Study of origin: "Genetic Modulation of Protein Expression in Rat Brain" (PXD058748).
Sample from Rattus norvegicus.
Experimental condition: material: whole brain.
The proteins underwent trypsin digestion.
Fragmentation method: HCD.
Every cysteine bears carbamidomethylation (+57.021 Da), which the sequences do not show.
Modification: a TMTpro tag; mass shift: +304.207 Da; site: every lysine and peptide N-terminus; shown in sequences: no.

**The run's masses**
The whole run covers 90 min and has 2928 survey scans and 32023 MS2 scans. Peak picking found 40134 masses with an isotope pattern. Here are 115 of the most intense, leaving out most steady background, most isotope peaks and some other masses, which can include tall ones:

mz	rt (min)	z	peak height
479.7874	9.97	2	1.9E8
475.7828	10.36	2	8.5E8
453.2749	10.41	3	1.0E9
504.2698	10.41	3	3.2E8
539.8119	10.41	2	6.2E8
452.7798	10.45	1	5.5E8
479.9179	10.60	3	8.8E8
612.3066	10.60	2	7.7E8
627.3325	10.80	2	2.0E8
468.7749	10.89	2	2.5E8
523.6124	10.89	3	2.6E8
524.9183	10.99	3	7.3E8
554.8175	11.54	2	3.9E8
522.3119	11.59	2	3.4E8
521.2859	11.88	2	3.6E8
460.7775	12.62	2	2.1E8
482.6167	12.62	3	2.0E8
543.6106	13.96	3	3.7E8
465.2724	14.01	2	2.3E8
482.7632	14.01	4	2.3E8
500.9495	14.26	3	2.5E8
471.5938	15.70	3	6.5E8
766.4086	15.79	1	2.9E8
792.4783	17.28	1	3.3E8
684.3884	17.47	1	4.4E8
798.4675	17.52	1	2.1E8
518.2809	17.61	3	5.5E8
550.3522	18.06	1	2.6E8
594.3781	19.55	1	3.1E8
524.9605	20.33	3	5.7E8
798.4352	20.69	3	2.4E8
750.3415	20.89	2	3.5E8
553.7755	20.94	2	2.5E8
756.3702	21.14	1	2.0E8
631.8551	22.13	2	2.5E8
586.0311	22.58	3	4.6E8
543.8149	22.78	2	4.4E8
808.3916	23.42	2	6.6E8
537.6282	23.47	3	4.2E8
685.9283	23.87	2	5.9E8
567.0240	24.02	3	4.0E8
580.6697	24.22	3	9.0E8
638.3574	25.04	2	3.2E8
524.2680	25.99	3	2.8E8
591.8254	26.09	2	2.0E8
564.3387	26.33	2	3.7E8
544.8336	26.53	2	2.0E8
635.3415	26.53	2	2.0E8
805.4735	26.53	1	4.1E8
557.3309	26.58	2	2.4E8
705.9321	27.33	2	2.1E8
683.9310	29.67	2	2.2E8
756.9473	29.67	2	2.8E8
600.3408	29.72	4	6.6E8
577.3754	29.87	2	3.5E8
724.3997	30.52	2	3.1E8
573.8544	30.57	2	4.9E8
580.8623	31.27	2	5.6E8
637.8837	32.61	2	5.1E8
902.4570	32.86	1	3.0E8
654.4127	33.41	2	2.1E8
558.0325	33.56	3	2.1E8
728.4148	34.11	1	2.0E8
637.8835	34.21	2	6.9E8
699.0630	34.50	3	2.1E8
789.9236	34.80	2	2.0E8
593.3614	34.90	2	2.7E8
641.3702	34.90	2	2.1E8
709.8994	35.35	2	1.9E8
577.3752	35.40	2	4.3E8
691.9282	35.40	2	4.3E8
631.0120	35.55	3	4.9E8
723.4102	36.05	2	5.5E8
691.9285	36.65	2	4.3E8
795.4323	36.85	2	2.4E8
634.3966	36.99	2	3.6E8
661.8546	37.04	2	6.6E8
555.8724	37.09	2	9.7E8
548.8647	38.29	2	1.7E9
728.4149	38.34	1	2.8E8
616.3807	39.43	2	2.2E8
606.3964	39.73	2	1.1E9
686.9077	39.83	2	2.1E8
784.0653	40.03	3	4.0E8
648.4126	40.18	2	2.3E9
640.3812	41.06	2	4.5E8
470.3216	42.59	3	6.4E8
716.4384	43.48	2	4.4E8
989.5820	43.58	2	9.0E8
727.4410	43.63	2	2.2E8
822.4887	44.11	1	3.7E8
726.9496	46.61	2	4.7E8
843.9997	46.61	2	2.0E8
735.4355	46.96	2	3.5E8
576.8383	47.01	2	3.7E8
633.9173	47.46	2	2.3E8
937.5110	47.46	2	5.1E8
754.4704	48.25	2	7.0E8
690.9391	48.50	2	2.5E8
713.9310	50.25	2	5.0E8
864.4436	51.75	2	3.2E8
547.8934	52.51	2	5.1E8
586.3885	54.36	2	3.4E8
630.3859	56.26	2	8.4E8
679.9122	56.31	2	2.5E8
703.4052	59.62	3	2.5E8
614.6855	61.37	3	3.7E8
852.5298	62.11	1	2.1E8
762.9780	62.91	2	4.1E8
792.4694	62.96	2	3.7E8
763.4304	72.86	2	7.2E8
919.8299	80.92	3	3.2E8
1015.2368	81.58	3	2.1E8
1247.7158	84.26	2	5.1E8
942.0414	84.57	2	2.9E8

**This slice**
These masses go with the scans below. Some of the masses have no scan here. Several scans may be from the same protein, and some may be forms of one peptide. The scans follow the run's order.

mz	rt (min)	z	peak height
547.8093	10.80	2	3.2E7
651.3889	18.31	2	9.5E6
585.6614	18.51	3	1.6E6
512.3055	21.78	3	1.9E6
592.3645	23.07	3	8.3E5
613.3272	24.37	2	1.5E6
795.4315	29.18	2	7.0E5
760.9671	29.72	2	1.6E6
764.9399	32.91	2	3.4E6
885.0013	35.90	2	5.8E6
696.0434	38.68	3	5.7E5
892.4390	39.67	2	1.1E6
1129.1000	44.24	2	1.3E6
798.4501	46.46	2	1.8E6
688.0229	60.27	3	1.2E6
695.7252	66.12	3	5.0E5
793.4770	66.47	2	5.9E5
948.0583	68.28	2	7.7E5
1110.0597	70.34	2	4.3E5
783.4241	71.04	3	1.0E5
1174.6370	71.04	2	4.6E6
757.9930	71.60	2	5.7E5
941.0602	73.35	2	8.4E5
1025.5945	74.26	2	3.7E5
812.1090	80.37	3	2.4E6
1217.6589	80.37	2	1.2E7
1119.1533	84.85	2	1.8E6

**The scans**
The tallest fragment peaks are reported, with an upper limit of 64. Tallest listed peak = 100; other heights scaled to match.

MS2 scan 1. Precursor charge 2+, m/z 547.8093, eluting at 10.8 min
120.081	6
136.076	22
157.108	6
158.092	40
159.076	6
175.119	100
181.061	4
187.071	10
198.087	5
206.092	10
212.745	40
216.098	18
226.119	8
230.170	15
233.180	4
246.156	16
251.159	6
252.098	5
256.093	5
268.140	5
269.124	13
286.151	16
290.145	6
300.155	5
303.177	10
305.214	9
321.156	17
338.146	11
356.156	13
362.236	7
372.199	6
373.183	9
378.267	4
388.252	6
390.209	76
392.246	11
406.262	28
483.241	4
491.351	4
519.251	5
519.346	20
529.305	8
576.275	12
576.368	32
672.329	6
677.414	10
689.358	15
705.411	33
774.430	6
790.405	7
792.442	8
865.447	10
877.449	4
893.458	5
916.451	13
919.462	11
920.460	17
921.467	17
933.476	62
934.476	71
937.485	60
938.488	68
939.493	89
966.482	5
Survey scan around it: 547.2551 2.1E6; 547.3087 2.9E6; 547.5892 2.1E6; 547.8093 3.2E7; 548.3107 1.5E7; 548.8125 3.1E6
Ranked matches:
1. TLGESQR - 99%
From: SLIT-ROBO Rho GTPase-activating protein 2 (Srgap2, D4A208)
Fragment ions:
175.119 → y(1)
390.209 → y(3)
158.092 → y(1)-NH3
705.411 → b(4)
576.368 → b(3)
406.262 → b(1)
519.346 → b(2)
286.151 → y(2)-NH3
689.358 → y(6)
576.275 → y(5)
303.177 → y(2)
677.414 → a(4)
305.214 → intact tag
373.183 → y(3)-NH3
792.442 → b(5)
774.430 → b(5)-H2O
157.108 → y(1)-H2O
672.329 → y(6)-NH3
372.199 → y(3)-H2O
300.155 → LGE internal
519.251 → y(4)
491.351 → a(2)
378.267 → a(1)

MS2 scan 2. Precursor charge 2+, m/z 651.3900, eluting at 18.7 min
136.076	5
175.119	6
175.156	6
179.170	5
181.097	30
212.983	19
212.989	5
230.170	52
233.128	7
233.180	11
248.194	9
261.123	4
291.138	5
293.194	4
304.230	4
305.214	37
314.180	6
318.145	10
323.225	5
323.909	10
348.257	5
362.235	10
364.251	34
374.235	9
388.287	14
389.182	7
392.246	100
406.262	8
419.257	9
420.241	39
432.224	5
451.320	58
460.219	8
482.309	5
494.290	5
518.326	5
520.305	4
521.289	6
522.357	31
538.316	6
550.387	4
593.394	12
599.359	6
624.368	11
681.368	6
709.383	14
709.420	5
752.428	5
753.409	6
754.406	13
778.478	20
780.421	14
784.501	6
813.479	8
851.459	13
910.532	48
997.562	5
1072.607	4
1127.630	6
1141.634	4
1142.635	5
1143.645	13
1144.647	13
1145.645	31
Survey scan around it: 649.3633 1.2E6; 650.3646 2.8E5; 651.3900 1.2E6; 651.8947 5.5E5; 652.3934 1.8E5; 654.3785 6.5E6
Ranked matches:
1. SPYGAAK - 95%
From: GDP-mannose 4,6 dehydratase (Gmds, F7FFK9)
Fragment ions:
392.246 → b(1)
451.320 → y(1)
910.532 → y(6)
305.214 → intact tag
364.251 → a(1)
522.357 → y(2)
780.421 → b(5)
709.383 → b(4)
851.459 → b(6)
593.394 → y(3)
624.368 → a(3)
318.145 → PYG internal
460.219 → PYGAA internal
813.479 → y(5)
389.182 → PYGA internal
136.076 → imm Y
752.428 → a(5)

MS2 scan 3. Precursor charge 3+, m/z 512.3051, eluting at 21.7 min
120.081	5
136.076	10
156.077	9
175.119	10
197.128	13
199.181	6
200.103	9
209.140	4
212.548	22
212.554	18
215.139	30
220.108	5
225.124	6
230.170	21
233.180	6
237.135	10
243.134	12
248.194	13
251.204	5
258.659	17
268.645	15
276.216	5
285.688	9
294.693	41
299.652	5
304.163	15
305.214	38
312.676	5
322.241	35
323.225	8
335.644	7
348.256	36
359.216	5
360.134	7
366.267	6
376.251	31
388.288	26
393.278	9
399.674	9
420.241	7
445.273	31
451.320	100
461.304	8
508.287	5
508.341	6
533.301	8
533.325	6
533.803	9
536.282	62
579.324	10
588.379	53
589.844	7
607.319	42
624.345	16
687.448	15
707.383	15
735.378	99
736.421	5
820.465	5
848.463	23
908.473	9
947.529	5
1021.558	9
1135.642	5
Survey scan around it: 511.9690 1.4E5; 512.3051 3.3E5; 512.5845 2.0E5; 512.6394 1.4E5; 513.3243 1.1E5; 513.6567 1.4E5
Ranked matches:
1. ACAQIVHK - 99%
From: Cystathionine gamma-lyase (Cth, P18757)
Fragment ions:
451.320 → y(1)
735.378 → b(4)
536.282 → b(2)
588.379 → y(2)
607.319 → b(3)
294.693 → y(2)++
305.214 → intact tag
348.256 → a(1)
376.251 → b(1)
848.463 → b(5)
707.383 → a(4)
687.448 → y(3)
579.324 → a(3)
237.135 → VH internal
200.103 → AQ internal
360.134 → CAQ internal
508.287 → a(2)
820.465 → a(5)
947.529 → b(6)
209.140 → VH-CO internal

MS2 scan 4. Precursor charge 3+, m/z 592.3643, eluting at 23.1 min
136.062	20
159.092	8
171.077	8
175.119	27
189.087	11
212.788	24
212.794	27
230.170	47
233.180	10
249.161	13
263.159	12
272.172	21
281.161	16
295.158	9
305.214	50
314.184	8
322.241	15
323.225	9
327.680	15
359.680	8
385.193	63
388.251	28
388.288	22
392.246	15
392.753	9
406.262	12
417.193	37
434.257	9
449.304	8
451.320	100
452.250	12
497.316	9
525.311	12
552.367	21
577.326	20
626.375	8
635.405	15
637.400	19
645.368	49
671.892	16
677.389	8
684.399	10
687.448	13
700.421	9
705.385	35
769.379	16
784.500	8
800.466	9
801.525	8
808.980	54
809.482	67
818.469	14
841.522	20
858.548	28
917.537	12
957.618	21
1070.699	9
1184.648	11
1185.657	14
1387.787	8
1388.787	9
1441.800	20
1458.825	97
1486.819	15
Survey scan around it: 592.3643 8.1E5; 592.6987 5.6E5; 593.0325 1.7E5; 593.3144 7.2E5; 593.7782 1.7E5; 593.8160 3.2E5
Ranked matches:
1. SGQQIVGPPRK - 99%
From: NSFL1 cofactor p47 (Nsfl1c, O35987)
Fragment ions:
451.320 → y(1)
305.214 → intact tag
705.385 → b(4)
858.548 → y(5)
957.618 → y(6)
841.522 → y(5)-NH3
577.326 → b(3)
392.246 → b(1)
818.469 → b(5)
687.448 → y(3)-NH3
917.537 → b(6)
392.753 → y(4)-NH3++
1070.699 → y(7)
677.389 → a(4)
784.500 → y(4)-NH3
801.525 → y(4)

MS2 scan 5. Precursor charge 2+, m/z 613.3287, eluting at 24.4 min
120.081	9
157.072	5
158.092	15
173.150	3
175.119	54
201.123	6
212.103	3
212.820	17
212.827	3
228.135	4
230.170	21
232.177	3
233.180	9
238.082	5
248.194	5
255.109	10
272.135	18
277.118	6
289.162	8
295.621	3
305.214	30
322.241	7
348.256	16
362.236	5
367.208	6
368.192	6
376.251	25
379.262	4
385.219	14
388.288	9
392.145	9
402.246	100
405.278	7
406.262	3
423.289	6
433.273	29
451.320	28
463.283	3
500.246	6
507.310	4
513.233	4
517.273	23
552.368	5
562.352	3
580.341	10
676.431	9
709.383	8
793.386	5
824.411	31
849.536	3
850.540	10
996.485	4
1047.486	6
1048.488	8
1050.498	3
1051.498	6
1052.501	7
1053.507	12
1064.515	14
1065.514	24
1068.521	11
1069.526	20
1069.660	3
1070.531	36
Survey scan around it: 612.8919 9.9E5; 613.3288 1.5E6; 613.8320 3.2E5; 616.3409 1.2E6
Ranked matches:
1. QFEDLNR - 99%
From: Guanine nucleotide-binding protein G(i) subunit alpha-3 (Gnai3, P08753) (or a close relative)
Fragment ions:
402.246 → y(3)
175.119 → y(1)
824.411 → b(4)
305.214 → intact tag
433.273 → b(1)
517.273 → y(4)
272.135 → y(2)-NH3
158.092 → y(1)-NH3
385.219 → y(3)-NH3
580.341 → b(2)
120.081 → imm F
392.145 → FED internal
289.162 → y(2)
709.383 → b(3)
405.278 → a(1)
500.246 → y(4)-NH3
277.118 → FE internal
793.386 → y(6)
228.135 → LN internal

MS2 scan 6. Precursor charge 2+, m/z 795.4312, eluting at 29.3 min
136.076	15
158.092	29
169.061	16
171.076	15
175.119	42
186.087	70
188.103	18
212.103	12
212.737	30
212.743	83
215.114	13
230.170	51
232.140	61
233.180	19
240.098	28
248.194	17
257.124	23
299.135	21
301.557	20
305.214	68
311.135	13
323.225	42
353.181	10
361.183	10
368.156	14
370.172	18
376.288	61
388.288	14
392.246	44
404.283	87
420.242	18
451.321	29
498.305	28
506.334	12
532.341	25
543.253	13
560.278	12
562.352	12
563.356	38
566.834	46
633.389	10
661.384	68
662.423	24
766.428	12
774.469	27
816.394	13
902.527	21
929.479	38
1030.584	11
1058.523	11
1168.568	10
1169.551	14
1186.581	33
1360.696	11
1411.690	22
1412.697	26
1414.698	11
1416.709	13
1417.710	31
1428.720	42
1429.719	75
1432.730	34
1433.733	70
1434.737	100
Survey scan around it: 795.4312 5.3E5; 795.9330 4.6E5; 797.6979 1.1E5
Ranked matches:
1. VQELQQQAEGR - 99%
From: Small G protein signaling modulator 2 (Sgsm2, A0A0U1RS33)
Fragment ions:
404.283 → b(1)
661.384 → b(3)
305.214 → intact tag
232.140 → y(2)
376.288 → a(1)
175.119 → y(1)
929.479 → y(8)
1186.581 → y(10)
158.092 → y(1)-NH3
774.469 → b(4)
532.341 → b(2)
902.527 → b(5)
1169.551 → y(10)-NH3
543.253 → y(5)-NH3
215.114 → y(2)-NH3
816.394 → y(7)
560.278 → y(5)
1030.584 → b(6)
1058.523 → y(9)
1168.568 → y(10)-H2O
361.183 → y(3)
633.389 → a(3)

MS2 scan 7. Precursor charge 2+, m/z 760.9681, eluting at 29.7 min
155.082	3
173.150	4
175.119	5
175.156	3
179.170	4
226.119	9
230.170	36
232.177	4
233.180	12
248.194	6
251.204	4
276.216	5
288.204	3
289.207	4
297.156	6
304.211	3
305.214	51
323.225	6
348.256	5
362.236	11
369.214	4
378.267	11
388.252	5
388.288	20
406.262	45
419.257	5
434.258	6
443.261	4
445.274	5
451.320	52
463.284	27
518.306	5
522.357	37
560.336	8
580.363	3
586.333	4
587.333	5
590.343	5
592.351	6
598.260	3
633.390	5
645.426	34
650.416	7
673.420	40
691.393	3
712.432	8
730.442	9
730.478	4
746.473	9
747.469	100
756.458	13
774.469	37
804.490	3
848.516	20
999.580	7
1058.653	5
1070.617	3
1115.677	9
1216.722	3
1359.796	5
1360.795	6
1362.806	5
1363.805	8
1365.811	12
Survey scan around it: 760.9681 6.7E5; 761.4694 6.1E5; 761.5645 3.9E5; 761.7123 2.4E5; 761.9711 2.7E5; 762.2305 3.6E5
Ranked matches:
1. TGPITPQAK - 99%
From: Treacher Collins Franceschetti syndrome 1, homolog (Predicted), isoform CRA_a (Tcof1_predicted, A6IXE0)
Fragment ions:
747.469 → y(4)
451.320 → y(1)
305.214 → intact tag
406.262 → b(1)
673.420 → b(4)
522.357 → y(2)
774.469 → b(5)
645.426 → a(4)
463.284 → b(2)
848.516 → y(5)
756.458 → b(5)-H2O
378.267 → a(1)
746.473 → a(5)
730.442 → y(4)-NH3
1115.677 → y(8)
226.119 → PQ internal
560.336 → b(3)
650.416 → y(3)
999.580 → b(7)
297.156 → PQA internal
633.390 → y(3)-NH3
445.274 → b(2)-H2O
1058.653 → y(7)
369.214 → GPIT internal
1070.617 → b(8)
155.082 → GP internal

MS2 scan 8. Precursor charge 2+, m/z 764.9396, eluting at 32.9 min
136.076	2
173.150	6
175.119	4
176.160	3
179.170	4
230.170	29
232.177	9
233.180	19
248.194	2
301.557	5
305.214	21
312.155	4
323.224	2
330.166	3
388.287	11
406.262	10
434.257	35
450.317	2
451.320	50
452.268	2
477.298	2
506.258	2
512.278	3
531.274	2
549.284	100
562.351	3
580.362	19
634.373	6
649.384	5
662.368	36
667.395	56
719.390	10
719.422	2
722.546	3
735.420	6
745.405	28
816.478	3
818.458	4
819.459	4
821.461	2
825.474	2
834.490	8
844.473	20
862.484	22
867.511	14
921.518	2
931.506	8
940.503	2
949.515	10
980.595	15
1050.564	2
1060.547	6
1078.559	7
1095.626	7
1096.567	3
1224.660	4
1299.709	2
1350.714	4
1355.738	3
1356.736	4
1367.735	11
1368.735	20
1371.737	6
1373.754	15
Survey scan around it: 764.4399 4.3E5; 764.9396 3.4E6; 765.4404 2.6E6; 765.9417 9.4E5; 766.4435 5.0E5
Ranked matches:
1. EDLTVSEK - 99%
From: GRAM domain containing 4 (Gramd4, A0ABK0L2H7)
Fragment ions:
549.284 → b(2)
667.395 → y(3)
451.320 → y(1)
662.368 → b(3)
434.257 → b(1)
745.405 → b(4)-H2O
862.484 → b(5)
305.214 → intact tag
844.473 → b(5)-H2O
580.362 → y(2)
980.595 → y(6)
867.511 → y(5)
406.262 → a(1)
949.515 → b(6)
931.506 → b(6)-H2O
834.490 → a(5)
1095.626 → y(7)
1078.559 → b(7)
634.373 → a(3)
1060.547 → b(7)-H2O
649.384 → y(3)-H2O
312.155 → DLT-H2O internal
562.351 → y(2)-H2O
330.166 → DLT internal
531.274 → b(2)-H2O
1050.564 → a(7)
921.518 → a(6)

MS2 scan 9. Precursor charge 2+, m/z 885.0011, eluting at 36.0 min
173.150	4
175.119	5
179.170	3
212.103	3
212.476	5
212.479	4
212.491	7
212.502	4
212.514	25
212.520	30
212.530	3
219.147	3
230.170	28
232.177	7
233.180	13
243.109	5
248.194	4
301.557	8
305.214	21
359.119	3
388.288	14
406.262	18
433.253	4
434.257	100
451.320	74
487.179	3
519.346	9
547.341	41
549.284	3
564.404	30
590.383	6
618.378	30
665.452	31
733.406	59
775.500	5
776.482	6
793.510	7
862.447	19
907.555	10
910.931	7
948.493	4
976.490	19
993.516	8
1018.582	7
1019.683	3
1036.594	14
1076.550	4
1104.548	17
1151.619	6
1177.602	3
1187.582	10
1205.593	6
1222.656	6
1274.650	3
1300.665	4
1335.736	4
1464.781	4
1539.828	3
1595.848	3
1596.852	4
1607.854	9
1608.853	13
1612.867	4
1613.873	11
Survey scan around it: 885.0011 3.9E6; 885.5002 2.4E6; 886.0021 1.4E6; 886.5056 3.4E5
Ranked matches:
1. ELADENQTLK - 99%
From: NSFL1 cofactor p47 (Nsfl1c, O35987)
Fragment ions:
434.257 → b(1)
451.320 → y(1)
733.406 → b(4)
547.341 → b(2)
665.452 → y(3)
564.404 → y(2)
618.378 → b(3)
305.214 → intact tag
862.447 → b(5)
976.490 → b(6)
406.262 → a(1)
1104.548 → b(7)
1036.594 → y(6)
1187.582 → b(8)-H2O
907.555 → y(5)
519.346 → a(2)
1018.582 → y(6)-H2O
793.510 → y(4)
590.383 → a(3)
1222.656 → y(8)
1205.593 → b(8)
776.482 → y(4)-NH3
1151.619 → y(7)
243.109 → NQ internal
775.500 → y(4)-H2O
948.493 → a(6)
1335.736 → y(9)
1076.550 → a(7)
1300.665 → b(9)-H2O
487.179 → DENQ internal
359.119 → DEN internal
1177.602 → a(8)

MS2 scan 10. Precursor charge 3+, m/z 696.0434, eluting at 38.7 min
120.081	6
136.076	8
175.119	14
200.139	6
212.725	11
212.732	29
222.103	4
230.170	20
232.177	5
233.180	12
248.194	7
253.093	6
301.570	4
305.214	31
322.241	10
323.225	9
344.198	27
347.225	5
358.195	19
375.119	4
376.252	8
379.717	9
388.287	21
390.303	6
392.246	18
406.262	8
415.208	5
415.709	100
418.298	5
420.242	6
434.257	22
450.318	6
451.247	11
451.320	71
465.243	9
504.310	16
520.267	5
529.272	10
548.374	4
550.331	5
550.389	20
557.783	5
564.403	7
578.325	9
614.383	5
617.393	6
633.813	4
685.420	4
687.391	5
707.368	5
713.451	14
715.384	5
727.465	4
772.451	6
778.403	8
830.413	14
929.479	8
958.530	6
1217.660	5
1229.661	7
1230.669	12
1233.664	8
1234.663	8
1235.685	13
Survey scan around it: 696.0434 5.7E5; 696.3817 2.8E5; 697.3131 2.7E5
Ranked matches:
1. SWHDVQGSTAYVK - 99%
From: Tumor protein D54 (Tpd52l2, Q6PCT3)
Fragment ions:
415.709 → b(4)++
451.320 → y(1)
305.214 → intact tag
550.389 → y(2)
358.195 → b(3)++
392.246 → b(1)
713.451 → y(3)
830.413 → b(4)
529.272 → b(6)++
465.243 → b(5)++
578.325 → b(2)
929.479 → b(5)
136.076 → imm Y
253.093 → HD internal
520.267 → b(6)-H2O++
715.384 → b(3)
557.783 → b(7)++
687.391 → a(3)
550.331 → a(2)

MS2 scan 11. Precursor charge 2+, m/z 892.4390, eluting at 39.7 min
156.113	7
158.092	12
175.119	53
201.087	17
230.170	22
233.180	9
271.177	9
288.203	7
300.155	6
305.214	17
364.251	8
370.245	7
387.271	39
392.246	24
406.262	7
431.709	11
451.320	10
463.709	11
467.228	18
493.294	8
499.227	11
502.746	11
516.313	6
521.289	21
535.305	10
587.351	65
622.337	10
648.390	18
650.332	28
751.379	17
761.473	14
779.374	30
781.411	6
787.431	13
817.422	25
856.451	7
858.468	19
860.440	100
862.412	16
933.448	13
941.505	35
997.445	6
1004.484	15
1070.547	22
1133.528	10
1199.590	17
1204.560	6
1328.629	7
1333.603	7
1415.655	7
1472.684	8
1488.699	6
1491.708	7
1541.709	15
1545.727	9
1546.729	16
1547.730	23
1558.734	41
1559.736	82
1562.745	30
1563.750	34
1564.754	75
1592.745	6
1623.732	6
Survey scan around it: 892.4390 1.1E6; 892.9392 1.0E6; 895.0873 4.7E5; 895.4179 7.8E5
Ranked matches:
1. SEEEM(ox)AAEAEVLR - 99%
From: Bis(5'-adenosyl)-triphosphatase (Fhit, Q9JIX3)
Fragment ions:
860.440 → p-CH4SO++
587.351 → y(5)
175.119 → y(1)
387.271 → y(3)
941.505 → y(9)-CH4SO
779.374 → b(4)
650.332 → b(3)
392.246 → b(1)
1070.547 → y(10)-CH4SO
521.289 → b(2)
858.468 → y(8)
305.214 → intact tag
1199.590 → y(11)-CH4SO
751.379 → a(4)
862.412 → b(5)-CH4SO
1004.484 → b(7)-CH4SO
933.448 → b(6)-CH4SO
787.431 → y(7)
158.092 → y(1)-NH3
1133.528 → b(8)-CH4SO
622.337 → a(3)
271.177 → y(2)-NH3
364.251 → a(1)
493.294 → a(2)
1333.603 → b(10)-CH4SO
288.203 → y(2)
370.245 → y(3)-NH3
1328.629 → y(12)-CH4SO
300.155 → AEV internal
997.445 → b(6)
516.313 → y(4)
1204.560 → b(9)-CH4SO

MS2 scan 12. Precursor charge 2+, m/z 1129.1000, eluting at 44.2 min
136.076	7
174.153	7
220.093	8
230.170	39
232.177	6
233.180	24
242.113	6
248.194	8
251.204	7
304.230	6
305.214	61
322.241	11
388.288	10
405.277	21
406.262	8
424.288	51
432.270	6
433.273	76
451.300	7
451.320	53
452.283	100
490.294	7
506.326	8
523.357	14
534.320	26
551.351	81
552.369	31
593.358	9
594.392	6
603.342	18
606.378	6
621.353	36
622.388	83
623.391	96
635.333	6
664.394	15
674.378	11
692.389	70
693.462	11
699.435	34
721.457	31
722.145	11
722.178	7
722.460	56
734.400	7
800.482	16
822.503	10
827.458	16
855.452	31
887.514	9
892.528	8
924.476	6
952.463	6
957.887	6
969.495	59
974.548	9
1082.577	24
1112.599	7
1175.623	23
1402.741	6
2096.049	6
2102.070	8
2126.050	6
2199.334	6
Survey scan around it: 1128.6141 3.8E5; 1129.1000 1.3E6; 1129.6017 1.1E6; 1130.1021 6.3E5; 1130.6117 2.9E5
Ranked matches:
1. QTSAYNISNSSTFTK - 99%
From: Plexin-A1 (Plxna1, A0A8I6AGW9)
Fragment ions:
433.273 → b(1)
692.389 → b(4)
305.214 → intact tag
969.495 → b(6)
451.320 → y(1)
621.353 → b(3)
699.435 → y(3)
855.452 → b(5)
552.369 → y(2)
534.320 → b(2)
1082.577 → b(7)
1175.623 → y(8)
405.277 → a(1)
603.342 → b(3)-H2O
800.482 → y(4)
827.458 → a(5)
664.394 → a(4)
674.378 → b(4)-H2O
974.548 → y(6)
593.358 → a(3)
887.514 → y(5)
506.326 → a(2)
136.076 → imm Y
1402.741 → y(10)
952.463 → b(6)-NH3

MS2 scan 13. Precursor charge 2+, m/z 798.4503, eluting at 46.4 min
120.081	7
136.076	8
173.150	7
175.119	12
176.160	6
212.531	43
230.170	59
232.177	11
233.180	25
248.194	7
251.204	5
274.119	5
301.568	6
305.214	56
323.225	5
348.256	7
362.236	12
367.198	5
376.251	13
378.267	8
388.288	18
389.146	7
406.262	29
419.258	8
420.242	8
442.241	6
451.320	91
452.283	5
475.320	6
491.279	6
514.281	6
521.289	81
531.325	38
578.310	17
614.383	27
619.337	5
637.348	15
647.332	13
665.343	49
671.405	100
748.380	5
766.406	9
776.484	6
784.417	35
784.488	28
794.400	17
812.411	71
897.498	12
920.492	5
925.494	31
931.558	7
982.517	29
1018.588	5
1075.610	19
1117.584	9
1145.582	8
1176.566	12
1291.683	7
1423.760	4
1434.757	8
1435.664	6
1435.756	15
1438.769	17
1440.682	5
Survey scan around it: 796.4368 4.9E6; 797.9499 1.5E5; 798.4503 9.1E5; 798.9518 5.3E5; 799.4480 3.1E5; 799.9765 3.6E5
Ranked matches:
1. TDGSFIGYK - 99%
From: RAC-gamma serine/threonine-protein kinase (Akt3, Q63484)
Fragment ions:
671.405 → y(3)
451.320 → y(1)
521.289 → b(2)
812.411 → b(5)
305.214 → intact tag
665.343 → b(4)
784.417 → a(5)
925.494 → b(6)
982.517 → b(7)
406.262 → b(1)
784.488 → y(4)
614.383 → y(2)
1075.610 → y(7)
794.400 → b(5)-H2O
578.310 → b(3)
637.348 → a(4)
647.332 → b(4)-H2O
897.498 → a(6)
1117.584 → a(8)
378.267 → a(1)
136.076 → imm Y
1145.582 → b(8)
120.081 → imm F
931.558 → y(5)
1018.588 → y(6)
Probable second peptide in the scan: DAQEMADSLGVR (2+), giving y(1) 175.119, b(2) 491.279, y(5) 531.325, b(3) 619.337, b(4) 748.380, y(11) 1176.566

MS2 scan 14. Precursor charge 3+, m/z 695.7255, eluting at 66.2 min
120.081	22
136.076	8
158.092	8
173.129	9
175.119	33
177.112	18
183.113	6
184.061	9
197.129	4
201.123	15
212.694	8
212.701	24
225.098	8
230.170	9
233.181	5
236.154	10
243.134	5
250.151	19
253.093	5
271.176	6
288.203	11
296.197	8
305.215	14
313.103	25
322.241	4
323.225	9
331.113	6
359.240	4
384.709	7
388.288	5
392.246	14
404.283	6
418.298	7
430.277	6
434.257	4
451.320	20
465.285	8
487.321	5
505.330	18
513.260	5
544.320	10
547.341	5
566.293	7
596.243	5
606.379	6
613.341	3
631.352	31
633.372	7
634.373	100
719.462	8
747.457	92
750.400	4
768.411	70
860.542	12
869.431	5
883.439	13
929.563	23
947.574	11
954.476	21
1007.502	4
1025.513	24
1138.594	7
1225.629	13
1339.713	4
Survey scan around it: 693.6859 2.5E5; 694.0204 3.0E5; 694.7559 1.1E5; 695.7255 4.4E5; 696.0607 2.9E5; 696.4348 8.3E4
Ranked matches:
1. SLELISIAADHSNAAIR - 99%
From: FYVE, RhoGEF and PH domain-containing protein 3 (Fgd3, A6J6W8)
Fragment ions:
634.373 → b(3)
747.457 → b(4)
768.411 → y(7)
175.119 → y(1)
631.352 → y(6)
1025.513 → y(10)
929.563 → b(6)-H2O
954.476 → y(9)
505.330 → b(2)
201.123 → IS internal
305.215 → intact tag
392.246 → b(1)
883.439 → y(8)
1225.629 → y(12)
860.542 → b(5)
288.203 → y(2)
947.574 → b(6)
544.320 → y(5)
173.129 → IS-CO internal
225.098 → HS internal
158.092 → y(1)-NH3
719.462 → a(4)
1138.594 → y(11)
384.709 → y(7)++
606.379 → a(3)
271.176 → y(2)-NH3
183.113 → IS-H2O internal
430.277 → y(4)
487.321 → b(2)-H2O
513.260 → y(10)++
253.093 → DH internal
243.134 → LE internal
750.400 → y(7)-H2O
1007.502 → y(10)-H2O
359.240 → y(3)
613.341 → y(6)-H2O

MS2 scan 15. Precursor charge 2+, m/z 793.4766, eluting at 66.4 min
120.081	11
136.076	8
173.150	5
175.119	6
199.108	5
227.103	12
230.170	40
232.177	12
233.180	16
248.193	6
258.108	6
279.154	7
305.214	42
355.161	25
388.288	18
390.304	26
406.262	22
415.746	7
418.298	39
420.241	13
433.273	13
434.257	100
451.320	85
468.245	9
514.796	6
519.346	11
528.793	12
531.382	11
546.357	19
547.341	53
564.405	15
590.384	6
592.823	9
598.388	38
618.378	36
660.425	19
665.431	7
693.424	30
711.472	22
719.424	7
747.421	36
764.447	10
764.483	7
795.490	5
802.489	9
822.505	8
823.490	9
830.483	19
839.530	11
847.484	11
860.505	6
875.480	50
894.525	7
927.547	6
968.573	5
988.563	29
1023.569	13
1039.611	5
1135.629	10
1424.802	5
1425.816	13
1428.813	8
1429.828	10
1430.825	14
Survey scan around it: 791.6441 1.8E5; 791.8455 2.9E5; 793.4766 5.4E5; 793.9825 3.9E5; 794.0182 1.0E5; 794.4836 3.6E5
Ranked matches:
1. ELAEQLFK - 99%
From: SET binding factor 2 (Sbf2, A0A8I6A009)
Fragment ions:
434.257 → b(1)
451.320 → y(1)
547.341 → b(2)
875.480 → b(5)
305.214 → intact tag
598.388 → y(2)
618.378 → b(3)
747.421 → b(4)
988.563 → b(6)
406.262 → a(1)
711.472 → y(3)
519.346 → a(2)
839.530 → y(4)
120.081 → imm F
847.484 → a(5)
1135.629 → b(7)
822.505 → y(4)-NH3
719.424 → a(4)
258.108 → EQ internal
590.384 → a(3)
968.573 → y(5)
1039.611 → y(6)

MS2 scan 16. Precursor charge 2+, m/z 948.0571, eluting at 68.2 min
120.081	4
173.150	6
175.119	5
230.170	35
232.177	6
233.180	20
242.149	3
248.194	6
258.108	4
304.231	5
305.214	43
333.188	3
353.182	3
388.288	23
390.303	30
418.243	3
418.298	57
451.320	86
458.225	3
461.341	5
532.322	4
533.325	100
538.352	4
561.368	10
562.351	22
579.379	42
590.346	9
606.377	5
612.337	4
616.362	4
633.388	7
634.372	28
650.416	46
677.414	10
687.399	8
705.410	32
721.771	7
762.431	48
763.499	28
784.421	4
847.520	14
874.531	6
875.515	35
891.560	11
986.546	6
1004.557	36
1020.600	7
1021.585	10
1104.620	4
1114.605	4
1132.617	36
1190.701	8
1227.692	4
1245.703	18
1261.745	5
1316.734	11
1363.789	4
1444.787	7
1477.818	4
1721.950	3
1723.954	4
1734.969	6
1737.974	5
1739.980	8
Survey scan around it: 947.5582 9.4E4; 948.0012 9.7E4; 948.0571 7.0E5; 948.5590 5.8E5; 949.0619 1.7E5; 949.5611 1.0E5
Ranked matches:
1. LDTAGLEQLAQK - 99%
From: Alanine--tRNA ligase, mitochondrial (Aars2, D3ZX08)
Fragment ions:
533.325 → b(2)
451.320 → y(1)
418.298 → b(1)
762.431 → b(5)
650.416 → y(3)
305.214 → intact tag
579.379 → y(2)
1132.617 → b(8)
1004.557 → b(7)
875.515 → b(6)
705.410 → b(4)
390.303 → a(1)
763.499 → y(4)
634.372 → b(3)
562.351 → y(2)-NH3
1245.703 → b(9)
847.520 → a(6)
891.560 → y(5)
1316.734 → b(10)
561.368 → y(2)-H2O
677.414 → a(4)
1190.701 → y(8)
687.399 → b(4)-H2O
1020.600 → y(6)
633.388 → y(3)-NH3
1444.787 → b(11)
874.531 → y(5)-NH3
986.546 → b(7)-H2O
606.377 → a(3)
1261.745 → y(9)
616.362 → b(3)-H2O
1477.818 → y(11)
1104.620 → a(8)
258.108 → EQ internal
1227.692 → b(9)-H2O
1114.605 → b(8)-H2O
242.149 → QL internal

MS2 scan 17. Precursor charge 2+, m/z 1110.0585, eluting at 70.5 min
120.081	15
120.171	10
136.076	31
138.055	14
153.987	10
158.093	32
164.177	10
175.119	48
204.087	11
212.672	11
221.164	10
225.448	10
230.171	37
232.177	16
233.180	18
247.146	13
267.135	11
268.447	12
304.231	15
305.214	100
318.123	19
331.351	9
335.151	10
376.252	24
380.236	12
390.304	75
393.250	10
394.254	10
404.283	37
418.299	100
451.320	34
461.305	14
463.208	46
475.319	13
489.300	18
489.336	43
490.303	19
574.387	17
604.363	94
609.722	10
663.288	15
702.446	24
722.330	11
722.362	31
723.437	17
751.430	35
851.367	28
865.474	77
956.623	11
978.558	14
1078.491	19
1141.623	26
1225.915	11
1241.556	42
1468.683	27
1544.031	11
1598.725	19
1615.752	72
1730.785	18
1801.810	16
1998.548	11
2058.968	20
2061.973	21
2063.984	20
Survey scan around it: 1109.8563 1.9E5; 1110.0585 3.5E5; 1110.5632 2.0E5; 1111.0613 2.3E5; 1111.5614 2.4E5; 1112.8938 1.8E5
Ranked matches:
1. LADFNIYQVSTAEQCR - 99%
From: Similar to CG31653-PA, isoform CRA_a (Bltp3b, A6IFS5)
Fragment ions:
305.214 → intact tag
418.299 → b(1)
604.363 → b(3)
865.474 → b(5)
390.304 → a(1)
1615.752 → y(13)
175.119 → y(1)
463.208 → y(3)
489.336 → b(2)
1241.556 → y(10)
751.430 → b(4)
158.093 → y(1)-NH3
136.076 → imm Y
851.367 → y(7)
1468.683 → y(12)
1141.623 → b(7)
318.123 → y(2)-NH3
1598.725 → y(13)-NH3
1078.491 → y(9)
1730.785 → y(14)
723.437 → a(4)
1801.810 → y(15)
663.288 → y(5)
120.081 → imm F
978.558 → b(6)
335.151 → y(2)

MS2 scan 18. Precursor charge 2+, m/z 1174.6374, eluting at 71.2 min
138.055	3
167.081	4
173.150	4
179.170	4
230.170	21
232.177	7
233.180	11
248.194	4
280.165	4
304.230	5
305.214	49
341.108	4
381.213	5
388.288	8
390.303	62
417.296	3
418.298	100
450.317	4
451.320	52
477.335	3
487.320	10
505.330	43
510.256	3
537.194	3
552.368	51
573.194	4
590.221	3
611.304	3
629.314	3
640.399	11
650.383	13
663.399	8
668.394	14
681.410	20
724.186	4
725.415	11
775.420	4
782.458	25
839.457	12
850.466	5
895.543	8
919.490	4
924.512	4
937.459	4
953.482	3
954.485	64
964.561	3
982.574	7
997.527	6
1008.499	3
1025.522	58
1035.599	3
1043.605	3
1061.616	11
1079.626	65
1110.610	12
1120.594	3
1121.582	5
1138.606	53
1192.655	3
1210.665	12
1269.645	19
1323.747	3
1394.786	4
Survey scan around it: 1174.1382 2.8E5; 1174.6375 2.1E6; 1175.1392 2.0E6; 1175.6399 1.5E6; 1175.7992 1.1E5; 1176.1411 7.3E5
Ranked matches:
1. ISYGNDALMPSLTETK - 99%
From: Amyloid-beta precursor protein (App, P08592)
Fragment ions:
418.298 → b(1)
1079.626 → y(7)
954.485 → b(6)
390.303 → a(1)
1025.522 → b(7)
1138.606 → b(8)
451.320 → y(1)
552.368 → y(2)
305.214 → intact tag
505.330 → b(2)
782.458 → y(4)
681.410 → y(3)
1269.645 → b(9)
668.394 → b(3)
650.383 → b(3)-H2O
839.457 → b(5)
1210.665 → y(8)
1110.610 → a(8)
1061.616 → y(7)-H2O
725.415 → b(4)
640.399 → a(3)
487.320 → b(2)-H2O
895.543 → y(5)
663.399 → y(3)-H2O
982.574 → y(6)
997.527 → a(7)
1121.582 → b(8)-NH3
1394.786 → y(10)
937.459 → b(6)-NH3
1008.499 → b(7)-NH3
1120.594 → b(8)-H2O
477.335 → a(2)
1192.655 → y(8)-H2O
629.314 → PSLTET internal
1323.747 → y(9)
964.561 → y(6)-H2O

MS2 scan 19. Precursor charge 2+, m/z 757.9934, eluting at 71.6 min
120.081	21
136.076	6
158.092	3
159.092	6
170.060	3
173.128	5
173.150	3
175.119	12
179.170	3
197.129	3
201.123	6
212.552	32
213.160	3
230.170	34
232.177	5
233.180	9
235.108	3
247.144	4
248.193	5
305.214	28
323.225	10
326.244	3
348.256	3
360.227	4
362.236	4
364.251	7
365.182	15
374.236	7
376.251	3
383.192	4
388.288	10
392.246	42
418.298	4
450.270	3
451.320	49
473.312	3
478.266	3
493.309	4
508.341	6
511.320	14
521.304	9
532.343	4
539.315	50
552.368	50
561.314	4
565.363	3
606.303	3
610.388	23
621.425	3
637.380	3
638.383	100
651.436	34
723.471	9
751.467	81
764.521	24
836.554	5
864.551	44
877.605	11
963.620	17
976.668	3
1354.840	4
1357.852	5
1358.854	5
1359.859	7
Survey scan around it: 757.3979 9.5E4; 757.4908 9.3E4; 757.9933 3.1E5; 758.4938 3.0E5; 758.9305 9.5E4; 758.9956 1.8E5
Ranked matches:
1. SFVIIVTK - 99%
From: Phosphopantothenate--cysteine ligase (Ppcs, D4A6X7)
Fragment ions:
638.383 → b(3)
751.467 → b(4)
539.315 → b(2)
552.368 → y(2)
451.320 → y(1)
864.551 → b(5)
392.246 → b(1)
651.436 → y(3)
305.214 → intact tag
764.521 → y(4)
610.388 → a(3)
120.081 → imm F
963.620 → b(6)
511.320 → a(2)
877.605 → y(5)
521.304 → b(2)-H2O
723.471 → a(4)
364.251 → a(1)
201.123 → VT internal
836.554 → a(5)
173.128 → VT-CO internal
247.144 → FV internal
360.227 → FVI internal
213.160 → VI internal
473.312 → FVII internal
976.668 → y(6)
326.244 → VII internal

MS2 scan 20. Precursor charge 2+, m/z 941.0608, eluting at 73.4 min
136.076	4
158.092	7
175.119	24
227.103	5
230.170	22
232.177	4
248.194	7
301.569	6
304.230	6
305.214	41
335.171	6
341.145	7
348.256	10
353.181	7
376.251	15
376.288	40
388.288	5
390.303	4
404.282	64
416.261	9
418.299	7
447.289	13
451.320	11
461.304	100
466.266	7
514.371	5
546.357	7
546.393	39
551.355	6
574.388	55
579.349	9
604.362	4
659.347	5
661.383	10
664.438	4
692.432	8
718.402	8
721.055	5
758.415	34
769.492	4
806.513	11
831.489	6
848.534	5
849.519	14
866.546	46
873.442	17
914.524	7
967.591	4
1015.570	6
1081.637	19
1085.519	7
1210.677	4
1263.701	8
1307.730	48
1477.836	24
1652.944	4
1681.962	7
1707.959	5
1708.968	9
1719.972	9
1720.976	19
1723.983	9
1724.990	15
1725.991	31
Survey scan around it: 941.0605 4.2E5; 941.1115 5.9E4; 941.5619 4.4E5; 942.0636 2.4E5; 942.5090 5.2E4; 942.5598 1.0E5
Ranked matches:
1. VGLPENTPPGTLLLR - 99%
From: a variant or close relative of Protocadherin gamma a5 (Pcdhga5, A0A9K3Y883)
Fragment ions:
461.304 → b(2)
404.282 → b(1)
574.388 → b(3)
1307.730 → y(12)
866.546 → y(8)
305.214 → intact tag
376.288 → a(1)
546.393 → a(3)
1477.836 → y(14)
175.119 → y(1)
1081.637 → y(10)
849.519 → y(8)-NH3
579.349 → PPGTLL internal
914.524 → b(6)
341.145 → PEN internal
158.092 → y(1)-NH3
466.266 → PPGTL internal
353.181 → TPPG internal
1015.570 → b(7)
227.103 → PE internal
514.371 → y(4)
848.534 → y(8)-H2O
769.492 → y(7)
1210.677 → y(11)
967.591 → y(9)

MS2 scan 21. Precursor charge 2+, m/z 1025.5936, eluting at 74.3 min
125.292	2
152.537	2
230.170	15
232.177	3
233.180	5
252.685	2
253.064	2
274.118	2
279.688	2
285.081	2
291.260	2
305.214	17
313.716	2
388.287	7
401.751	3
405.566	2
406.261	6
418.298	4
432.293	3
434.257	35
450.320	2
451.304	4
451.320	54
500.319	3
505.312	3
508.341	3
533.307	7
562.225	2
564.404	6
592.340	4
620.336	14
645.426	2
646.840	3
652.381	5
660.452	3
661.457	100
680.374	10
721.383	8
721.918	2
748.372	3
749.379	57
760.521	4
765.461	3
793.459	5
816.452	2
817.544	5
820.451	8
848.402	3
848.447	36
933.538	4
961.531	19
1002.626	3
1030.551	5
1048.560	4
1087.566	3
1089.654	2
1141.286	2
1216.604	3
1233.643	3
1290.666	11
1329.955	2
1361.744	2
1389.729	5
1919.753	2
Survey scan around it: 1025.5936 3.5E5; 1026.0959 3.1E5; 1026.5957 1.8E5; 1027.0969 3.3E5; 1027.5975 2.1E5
Ranked matches:
1. EWEVLSGQGVPLK - 99%
From: Coiled-coil domain-containing protein 141 (Ccdc141, D3ZEY0)
Fragment ions:
661.457 → y(3)
749.379 → b(3)
451.320 → y(1)
848.447 → b(4)
434.257 → b(1)
961.531 → b(5)
305.214 → intact tag
620.336 → b(2)
1290.666 → b(9)
820.451 → a(4)
721.383 → a(3)
564.404 → y(2)
406.261 → a(1)
1389.729 → b(10)
1030.551 → b(6)-H2O
817.544 → y(5)
760.521 → y(4)
1048.560 → b(6)
592.340 → a(2)
933.538 → a(5)
1002.626 → y(7)
1233.643 → b(8)
1087.566 → b(7)-H2O
1361.744 → a(10)
1089.654 → y(8)

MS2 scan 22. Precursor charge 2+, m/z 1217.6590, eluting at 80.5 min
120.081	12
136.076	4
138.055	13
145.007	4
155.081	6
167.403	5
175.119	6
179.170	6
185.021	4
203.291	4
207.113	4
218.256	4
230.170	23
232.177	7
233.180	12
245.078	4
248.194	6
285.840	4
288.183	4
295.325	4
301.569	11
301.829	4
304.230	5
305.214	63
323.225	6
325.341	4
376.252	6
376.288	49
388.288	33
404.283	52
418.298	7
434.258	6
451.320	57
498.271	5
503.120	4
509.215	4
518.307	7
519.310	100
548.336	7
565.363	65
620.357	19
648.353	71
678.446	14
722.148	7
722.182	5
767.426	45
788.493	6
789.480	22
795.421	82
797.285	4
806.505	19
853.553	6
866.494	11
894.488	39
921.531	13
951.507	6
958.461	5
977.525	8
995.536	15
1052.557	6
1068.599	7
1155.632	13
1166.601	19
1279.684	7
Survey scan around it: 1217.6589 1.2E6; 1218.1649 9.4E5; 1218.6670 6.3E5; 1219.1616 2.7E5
Ranked matches:
1. VDEFVTGNLSFDQINK - 99%
From: Alcohol dehydrogenase class-3 (Adh5, P12711)
Fragment ions:
519.310 → b(2)
795.421 → b(4)
648.353 → b(3)
565.363 → y(2)
305.214 → intact tag
451.320 → y(1)
404.283 → b(1)
376.288 → a(1)
767.426 → a(4)
894.488 → b(5)
789.480 → y(4)-NH3
1166.601 → b(8)
806.505 → y(4)
620.357 → a(3)
995.536 → b(6)
678.446 → y(3)
1155.632 → y(7)
921.531 → y(5)
120.081 → imm F
866.494 → a(5)
977.525 → b(6)-H2O
1279.684 → b(9)
1068.599 → y(6)
548.336 → y(2)-NH3
1052.557 → b(7)
788.493 → y(4)-H2O
245.078 → DE internal

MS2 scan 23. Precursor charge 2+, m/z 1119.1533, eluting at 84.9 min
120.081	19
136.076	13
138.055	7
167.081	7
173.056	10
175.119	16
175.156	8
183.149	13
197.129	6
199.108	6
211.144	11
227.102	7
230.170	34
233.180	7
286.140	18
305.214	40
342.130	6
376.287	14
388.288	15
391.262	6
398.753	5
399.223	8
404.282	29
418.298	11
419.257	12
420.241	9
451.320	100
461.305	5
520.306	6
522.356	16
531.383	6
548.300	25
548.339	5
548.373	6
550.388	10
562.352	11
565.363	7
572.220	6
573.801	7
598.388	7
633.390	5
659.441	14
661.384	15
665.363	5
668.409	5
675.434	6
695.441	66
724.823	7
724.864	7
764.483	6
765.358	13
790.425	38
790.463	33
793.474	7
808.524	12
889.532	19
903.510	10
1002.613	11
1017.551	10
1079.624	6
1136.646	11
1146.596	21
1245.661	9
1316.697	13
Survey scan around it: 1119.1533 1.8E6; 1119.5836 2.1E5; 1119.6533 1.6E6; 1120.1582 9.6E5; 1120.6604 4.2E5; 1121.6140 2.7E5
Ranked matches:
1. NELELNEVALLPFK - 99%
From: Coiled-coil domain-containing protein 141 (Ccdc141, D3ZEY0)
Fragment ions:
451.320 → y(1)
695.441 → y(3)
305.214 → intact tag
790.425 → b(4)
548.300 → b(2)
1146.596 → b(7)
120.081 → imm F
661.384 → b(3)
183.149 → LP-CO internal
1316.697 → b(9)
419.257 → b(1)
808.524 → y(4)
211.144 → LP internal
903.510 → b(5)
1017.551 → b(6)
1245.661 → b(8)
598.388 → y(2)
391.262 → a(1)
520.306 → a(2)
633.390 → a(3)

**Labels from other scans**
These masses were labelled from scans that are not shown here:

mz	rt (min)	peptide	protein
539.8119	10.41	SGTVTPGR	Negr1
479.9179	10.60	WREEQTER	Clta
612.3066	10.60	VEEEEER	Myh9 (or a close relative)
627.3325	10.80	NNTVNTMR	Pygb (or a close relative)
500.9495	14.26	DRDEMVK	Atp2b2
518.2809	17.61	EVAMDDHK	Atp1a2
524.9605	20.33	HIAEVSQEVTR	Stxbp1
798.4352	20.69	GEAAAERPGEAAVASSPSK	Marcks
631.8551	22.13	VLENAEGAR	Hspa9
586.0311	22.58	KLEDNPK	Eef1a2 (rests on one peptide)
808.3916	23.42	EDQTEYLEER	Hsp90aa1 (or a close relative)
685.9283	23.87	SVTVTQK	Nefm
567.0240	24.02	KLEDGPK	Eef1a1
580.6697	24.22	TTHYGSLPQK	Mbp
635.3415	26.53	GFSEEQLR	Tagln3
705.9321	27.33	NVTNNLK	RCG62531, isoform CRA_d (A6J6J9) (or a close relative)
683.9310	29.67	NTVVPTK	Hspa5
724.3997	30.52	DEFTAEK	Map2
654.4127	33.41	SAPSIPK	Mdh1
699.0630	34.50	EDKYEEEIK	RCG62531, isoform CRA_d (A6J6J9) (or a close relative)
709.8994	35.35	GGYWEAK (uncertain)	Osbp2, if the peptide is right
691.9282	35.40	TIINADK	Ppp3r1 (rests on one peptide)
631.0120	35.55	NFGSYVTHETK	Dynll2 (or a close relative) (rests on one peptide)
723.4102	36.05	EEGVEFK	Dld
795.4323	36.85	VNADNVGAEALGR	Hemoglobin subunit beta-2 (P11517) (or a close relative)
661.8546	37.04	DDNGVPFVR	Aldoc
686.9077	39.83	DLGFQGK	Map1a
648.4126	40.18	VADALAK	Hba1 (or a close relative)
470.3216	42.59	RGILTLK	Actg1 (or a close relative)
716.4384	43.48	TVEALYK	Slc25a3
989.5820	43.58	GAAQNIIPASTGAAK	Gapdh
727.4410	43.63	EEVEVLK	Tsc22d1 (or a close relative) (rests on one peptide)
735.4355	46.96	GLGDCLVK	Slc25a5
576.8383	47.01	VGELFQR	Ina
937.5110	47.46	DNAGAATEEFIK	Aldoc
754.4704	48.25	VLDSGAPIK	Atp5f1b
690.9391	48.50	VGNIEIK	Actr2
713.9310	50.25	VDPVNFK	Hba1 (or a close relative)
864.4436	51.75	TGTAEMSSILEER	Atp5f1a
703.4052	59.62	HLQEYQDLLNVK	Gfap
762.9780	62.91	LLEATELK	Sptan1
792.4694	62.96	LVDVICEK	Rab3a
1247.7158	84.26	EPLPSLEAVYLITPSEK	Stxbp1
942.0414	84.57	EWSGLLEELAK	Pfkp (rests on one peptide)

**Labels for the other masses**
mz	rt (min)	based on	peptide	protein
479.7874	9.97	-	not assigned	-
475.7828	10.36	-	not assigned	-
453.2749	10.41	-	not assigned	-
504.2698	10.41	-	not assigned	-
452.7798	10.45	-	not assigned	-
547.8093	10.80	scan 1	TLGESQR	Srgap2
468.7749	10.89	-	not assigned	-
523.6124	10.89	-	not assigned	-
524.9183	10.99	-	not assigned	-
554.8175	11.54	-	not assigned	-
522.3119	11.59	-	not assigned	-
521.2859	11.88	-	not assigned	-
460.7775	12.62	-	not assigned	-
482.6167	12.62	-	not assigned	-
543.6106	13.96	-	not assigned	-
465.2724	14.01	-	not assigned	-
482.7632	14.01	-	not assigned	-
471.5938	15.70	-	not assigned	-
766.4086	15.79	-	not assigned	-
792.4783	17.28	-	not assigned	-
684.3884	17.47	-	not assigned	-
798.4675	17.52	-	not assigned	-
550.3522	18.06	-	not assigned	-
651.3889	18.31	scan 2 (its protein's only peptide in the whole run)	SPYGAAK	Gmds (rests on one peptide)
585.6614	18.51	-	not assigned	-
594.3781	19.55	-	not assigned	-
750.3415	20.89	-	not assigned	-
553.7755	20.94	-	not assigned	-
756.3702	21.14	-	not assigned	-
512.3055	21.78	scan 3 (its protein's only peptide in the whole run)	ACAQIVHK	Cth (rests on one peptide)
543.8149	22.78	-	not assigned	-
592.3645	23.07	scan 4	SGQQIVGPPRK	Nsfl1c
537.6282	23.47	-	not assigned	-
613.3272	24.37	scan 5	QFEDLNR	Gnai3 (or a close relative)
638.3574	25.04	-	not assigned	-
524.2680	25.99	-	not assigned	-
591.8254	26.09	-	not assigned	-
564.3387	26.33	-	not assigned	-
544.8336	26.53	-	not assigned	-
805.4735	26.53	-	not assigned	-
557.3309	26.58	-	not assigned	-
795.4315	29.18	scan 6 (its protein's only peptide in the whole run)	VQELQQQAEGR	Sgsm2 (rests on one peptide)
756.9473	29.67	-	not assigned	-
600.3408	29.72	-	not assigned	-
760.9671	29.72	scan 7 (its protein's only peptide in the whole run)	TGPITPQAK	Treacher Collins Franceschetti syndrome 1, homolog (Predicted), isoform CRA_a (A6IXE0) (rests on one peptide)
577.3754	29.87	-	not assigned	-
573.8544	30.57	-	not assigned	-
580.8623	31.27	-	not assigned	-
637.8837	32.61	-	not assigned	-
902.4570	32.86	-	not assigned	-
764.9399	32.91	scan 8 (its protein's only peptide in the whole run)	EDLTVSEK	Gramd4 (rests on one peptide)
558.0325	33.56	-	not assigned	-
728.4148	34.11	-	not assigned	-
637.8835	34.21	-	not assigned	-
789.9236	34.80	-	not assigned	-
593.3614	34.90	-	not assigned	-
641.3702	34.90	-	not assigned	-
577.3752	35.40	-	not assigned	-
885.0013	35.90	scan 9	ELADENQTLK	Nsfl1c
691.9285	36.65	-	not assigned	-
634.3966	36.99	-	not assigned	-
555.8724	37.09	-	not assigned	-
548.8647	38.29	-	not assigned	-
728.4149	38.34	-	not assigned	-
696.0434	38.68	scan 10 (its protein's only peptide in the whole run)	SWHDVQGSTAYVK	Tpd52l2 (rests on one peptide)
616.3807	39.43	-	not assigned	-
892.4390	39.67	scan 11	SEEEM(ox)AAEAEVLR	Fhit
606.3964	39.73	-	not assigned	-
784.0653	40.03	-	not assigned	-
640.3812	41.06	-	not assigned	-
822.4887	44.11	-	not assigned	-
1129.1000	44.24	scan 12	QTSAYNISNSSTFTK	Plxna1
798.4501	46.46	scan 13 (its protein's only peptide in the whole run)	TDGSFIGYK	Akt3 (rests on one peptide)
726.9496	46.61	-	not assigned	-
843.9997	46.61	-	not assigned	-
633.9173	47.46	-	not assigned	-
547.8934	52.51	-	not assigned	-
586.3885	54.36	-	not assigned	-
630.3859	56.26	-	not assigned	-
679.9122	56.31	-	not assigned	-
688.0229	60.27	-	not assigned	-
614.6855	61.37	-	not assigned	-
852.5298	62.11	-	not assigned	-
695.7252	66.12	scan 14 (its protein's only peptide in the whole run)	SLELISIAADHSNAAIR	Fgd3 (rests on one peptide)
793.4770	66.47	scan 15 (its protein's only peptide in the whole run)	ELAEQLFK	Sbf2 (rests on one peptide)
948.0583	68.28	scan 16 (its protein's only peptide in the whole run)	LDTAGLEQLAQK	Aars2 (rests on one peptide)
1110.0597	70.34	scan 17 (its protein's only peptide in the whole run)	LADFNIYQVSTAEQCR	Bltp3b (rests on one peptide)
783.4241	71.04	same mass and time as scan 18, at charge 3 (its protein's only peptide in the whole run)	ISYGNDALMPSLTETK	App (rests on one peptide)
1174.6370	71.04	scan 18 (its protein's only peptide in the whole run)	ISYGNDALMPSLTETK	App (rests on one peptide)
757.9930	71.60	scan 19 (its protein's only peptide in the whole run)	SFVIIVTK	Ppcs (rests on one peptide)
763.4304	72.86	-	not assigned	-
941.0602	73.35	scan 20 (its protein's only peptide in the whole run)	VGLPENTPPGTLLLR	a variant or close relative of Pcdhga5 (rests on one peptide)
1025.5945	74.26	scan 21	EWEVLSGQGVPLK	Ccdc141
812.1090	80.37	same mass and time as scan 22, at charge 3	VDEFVTGNLSFDQINK	Adh5
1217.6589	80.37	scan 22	VDEFVTGNLSFDQINK	Adh5
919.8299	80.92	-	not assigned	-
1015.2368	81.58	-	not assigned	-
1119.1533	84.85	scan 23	NELELNEVALLPFK	Ccdc141

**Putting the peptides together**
- Scans 4 and 9: 2 peptides of NSFL1 cofactor p47 (Nsfl1c, O35987). These scans cover residues 102-112 and 347-356 of its 370 residues.
- Scans 21 and 23: 2 peptides of Coiled-coil domain-containing protein 141 (Ccdc141, D3ZEY0). These scans cover residues 526-539 and 747-759 of its 1530 residues.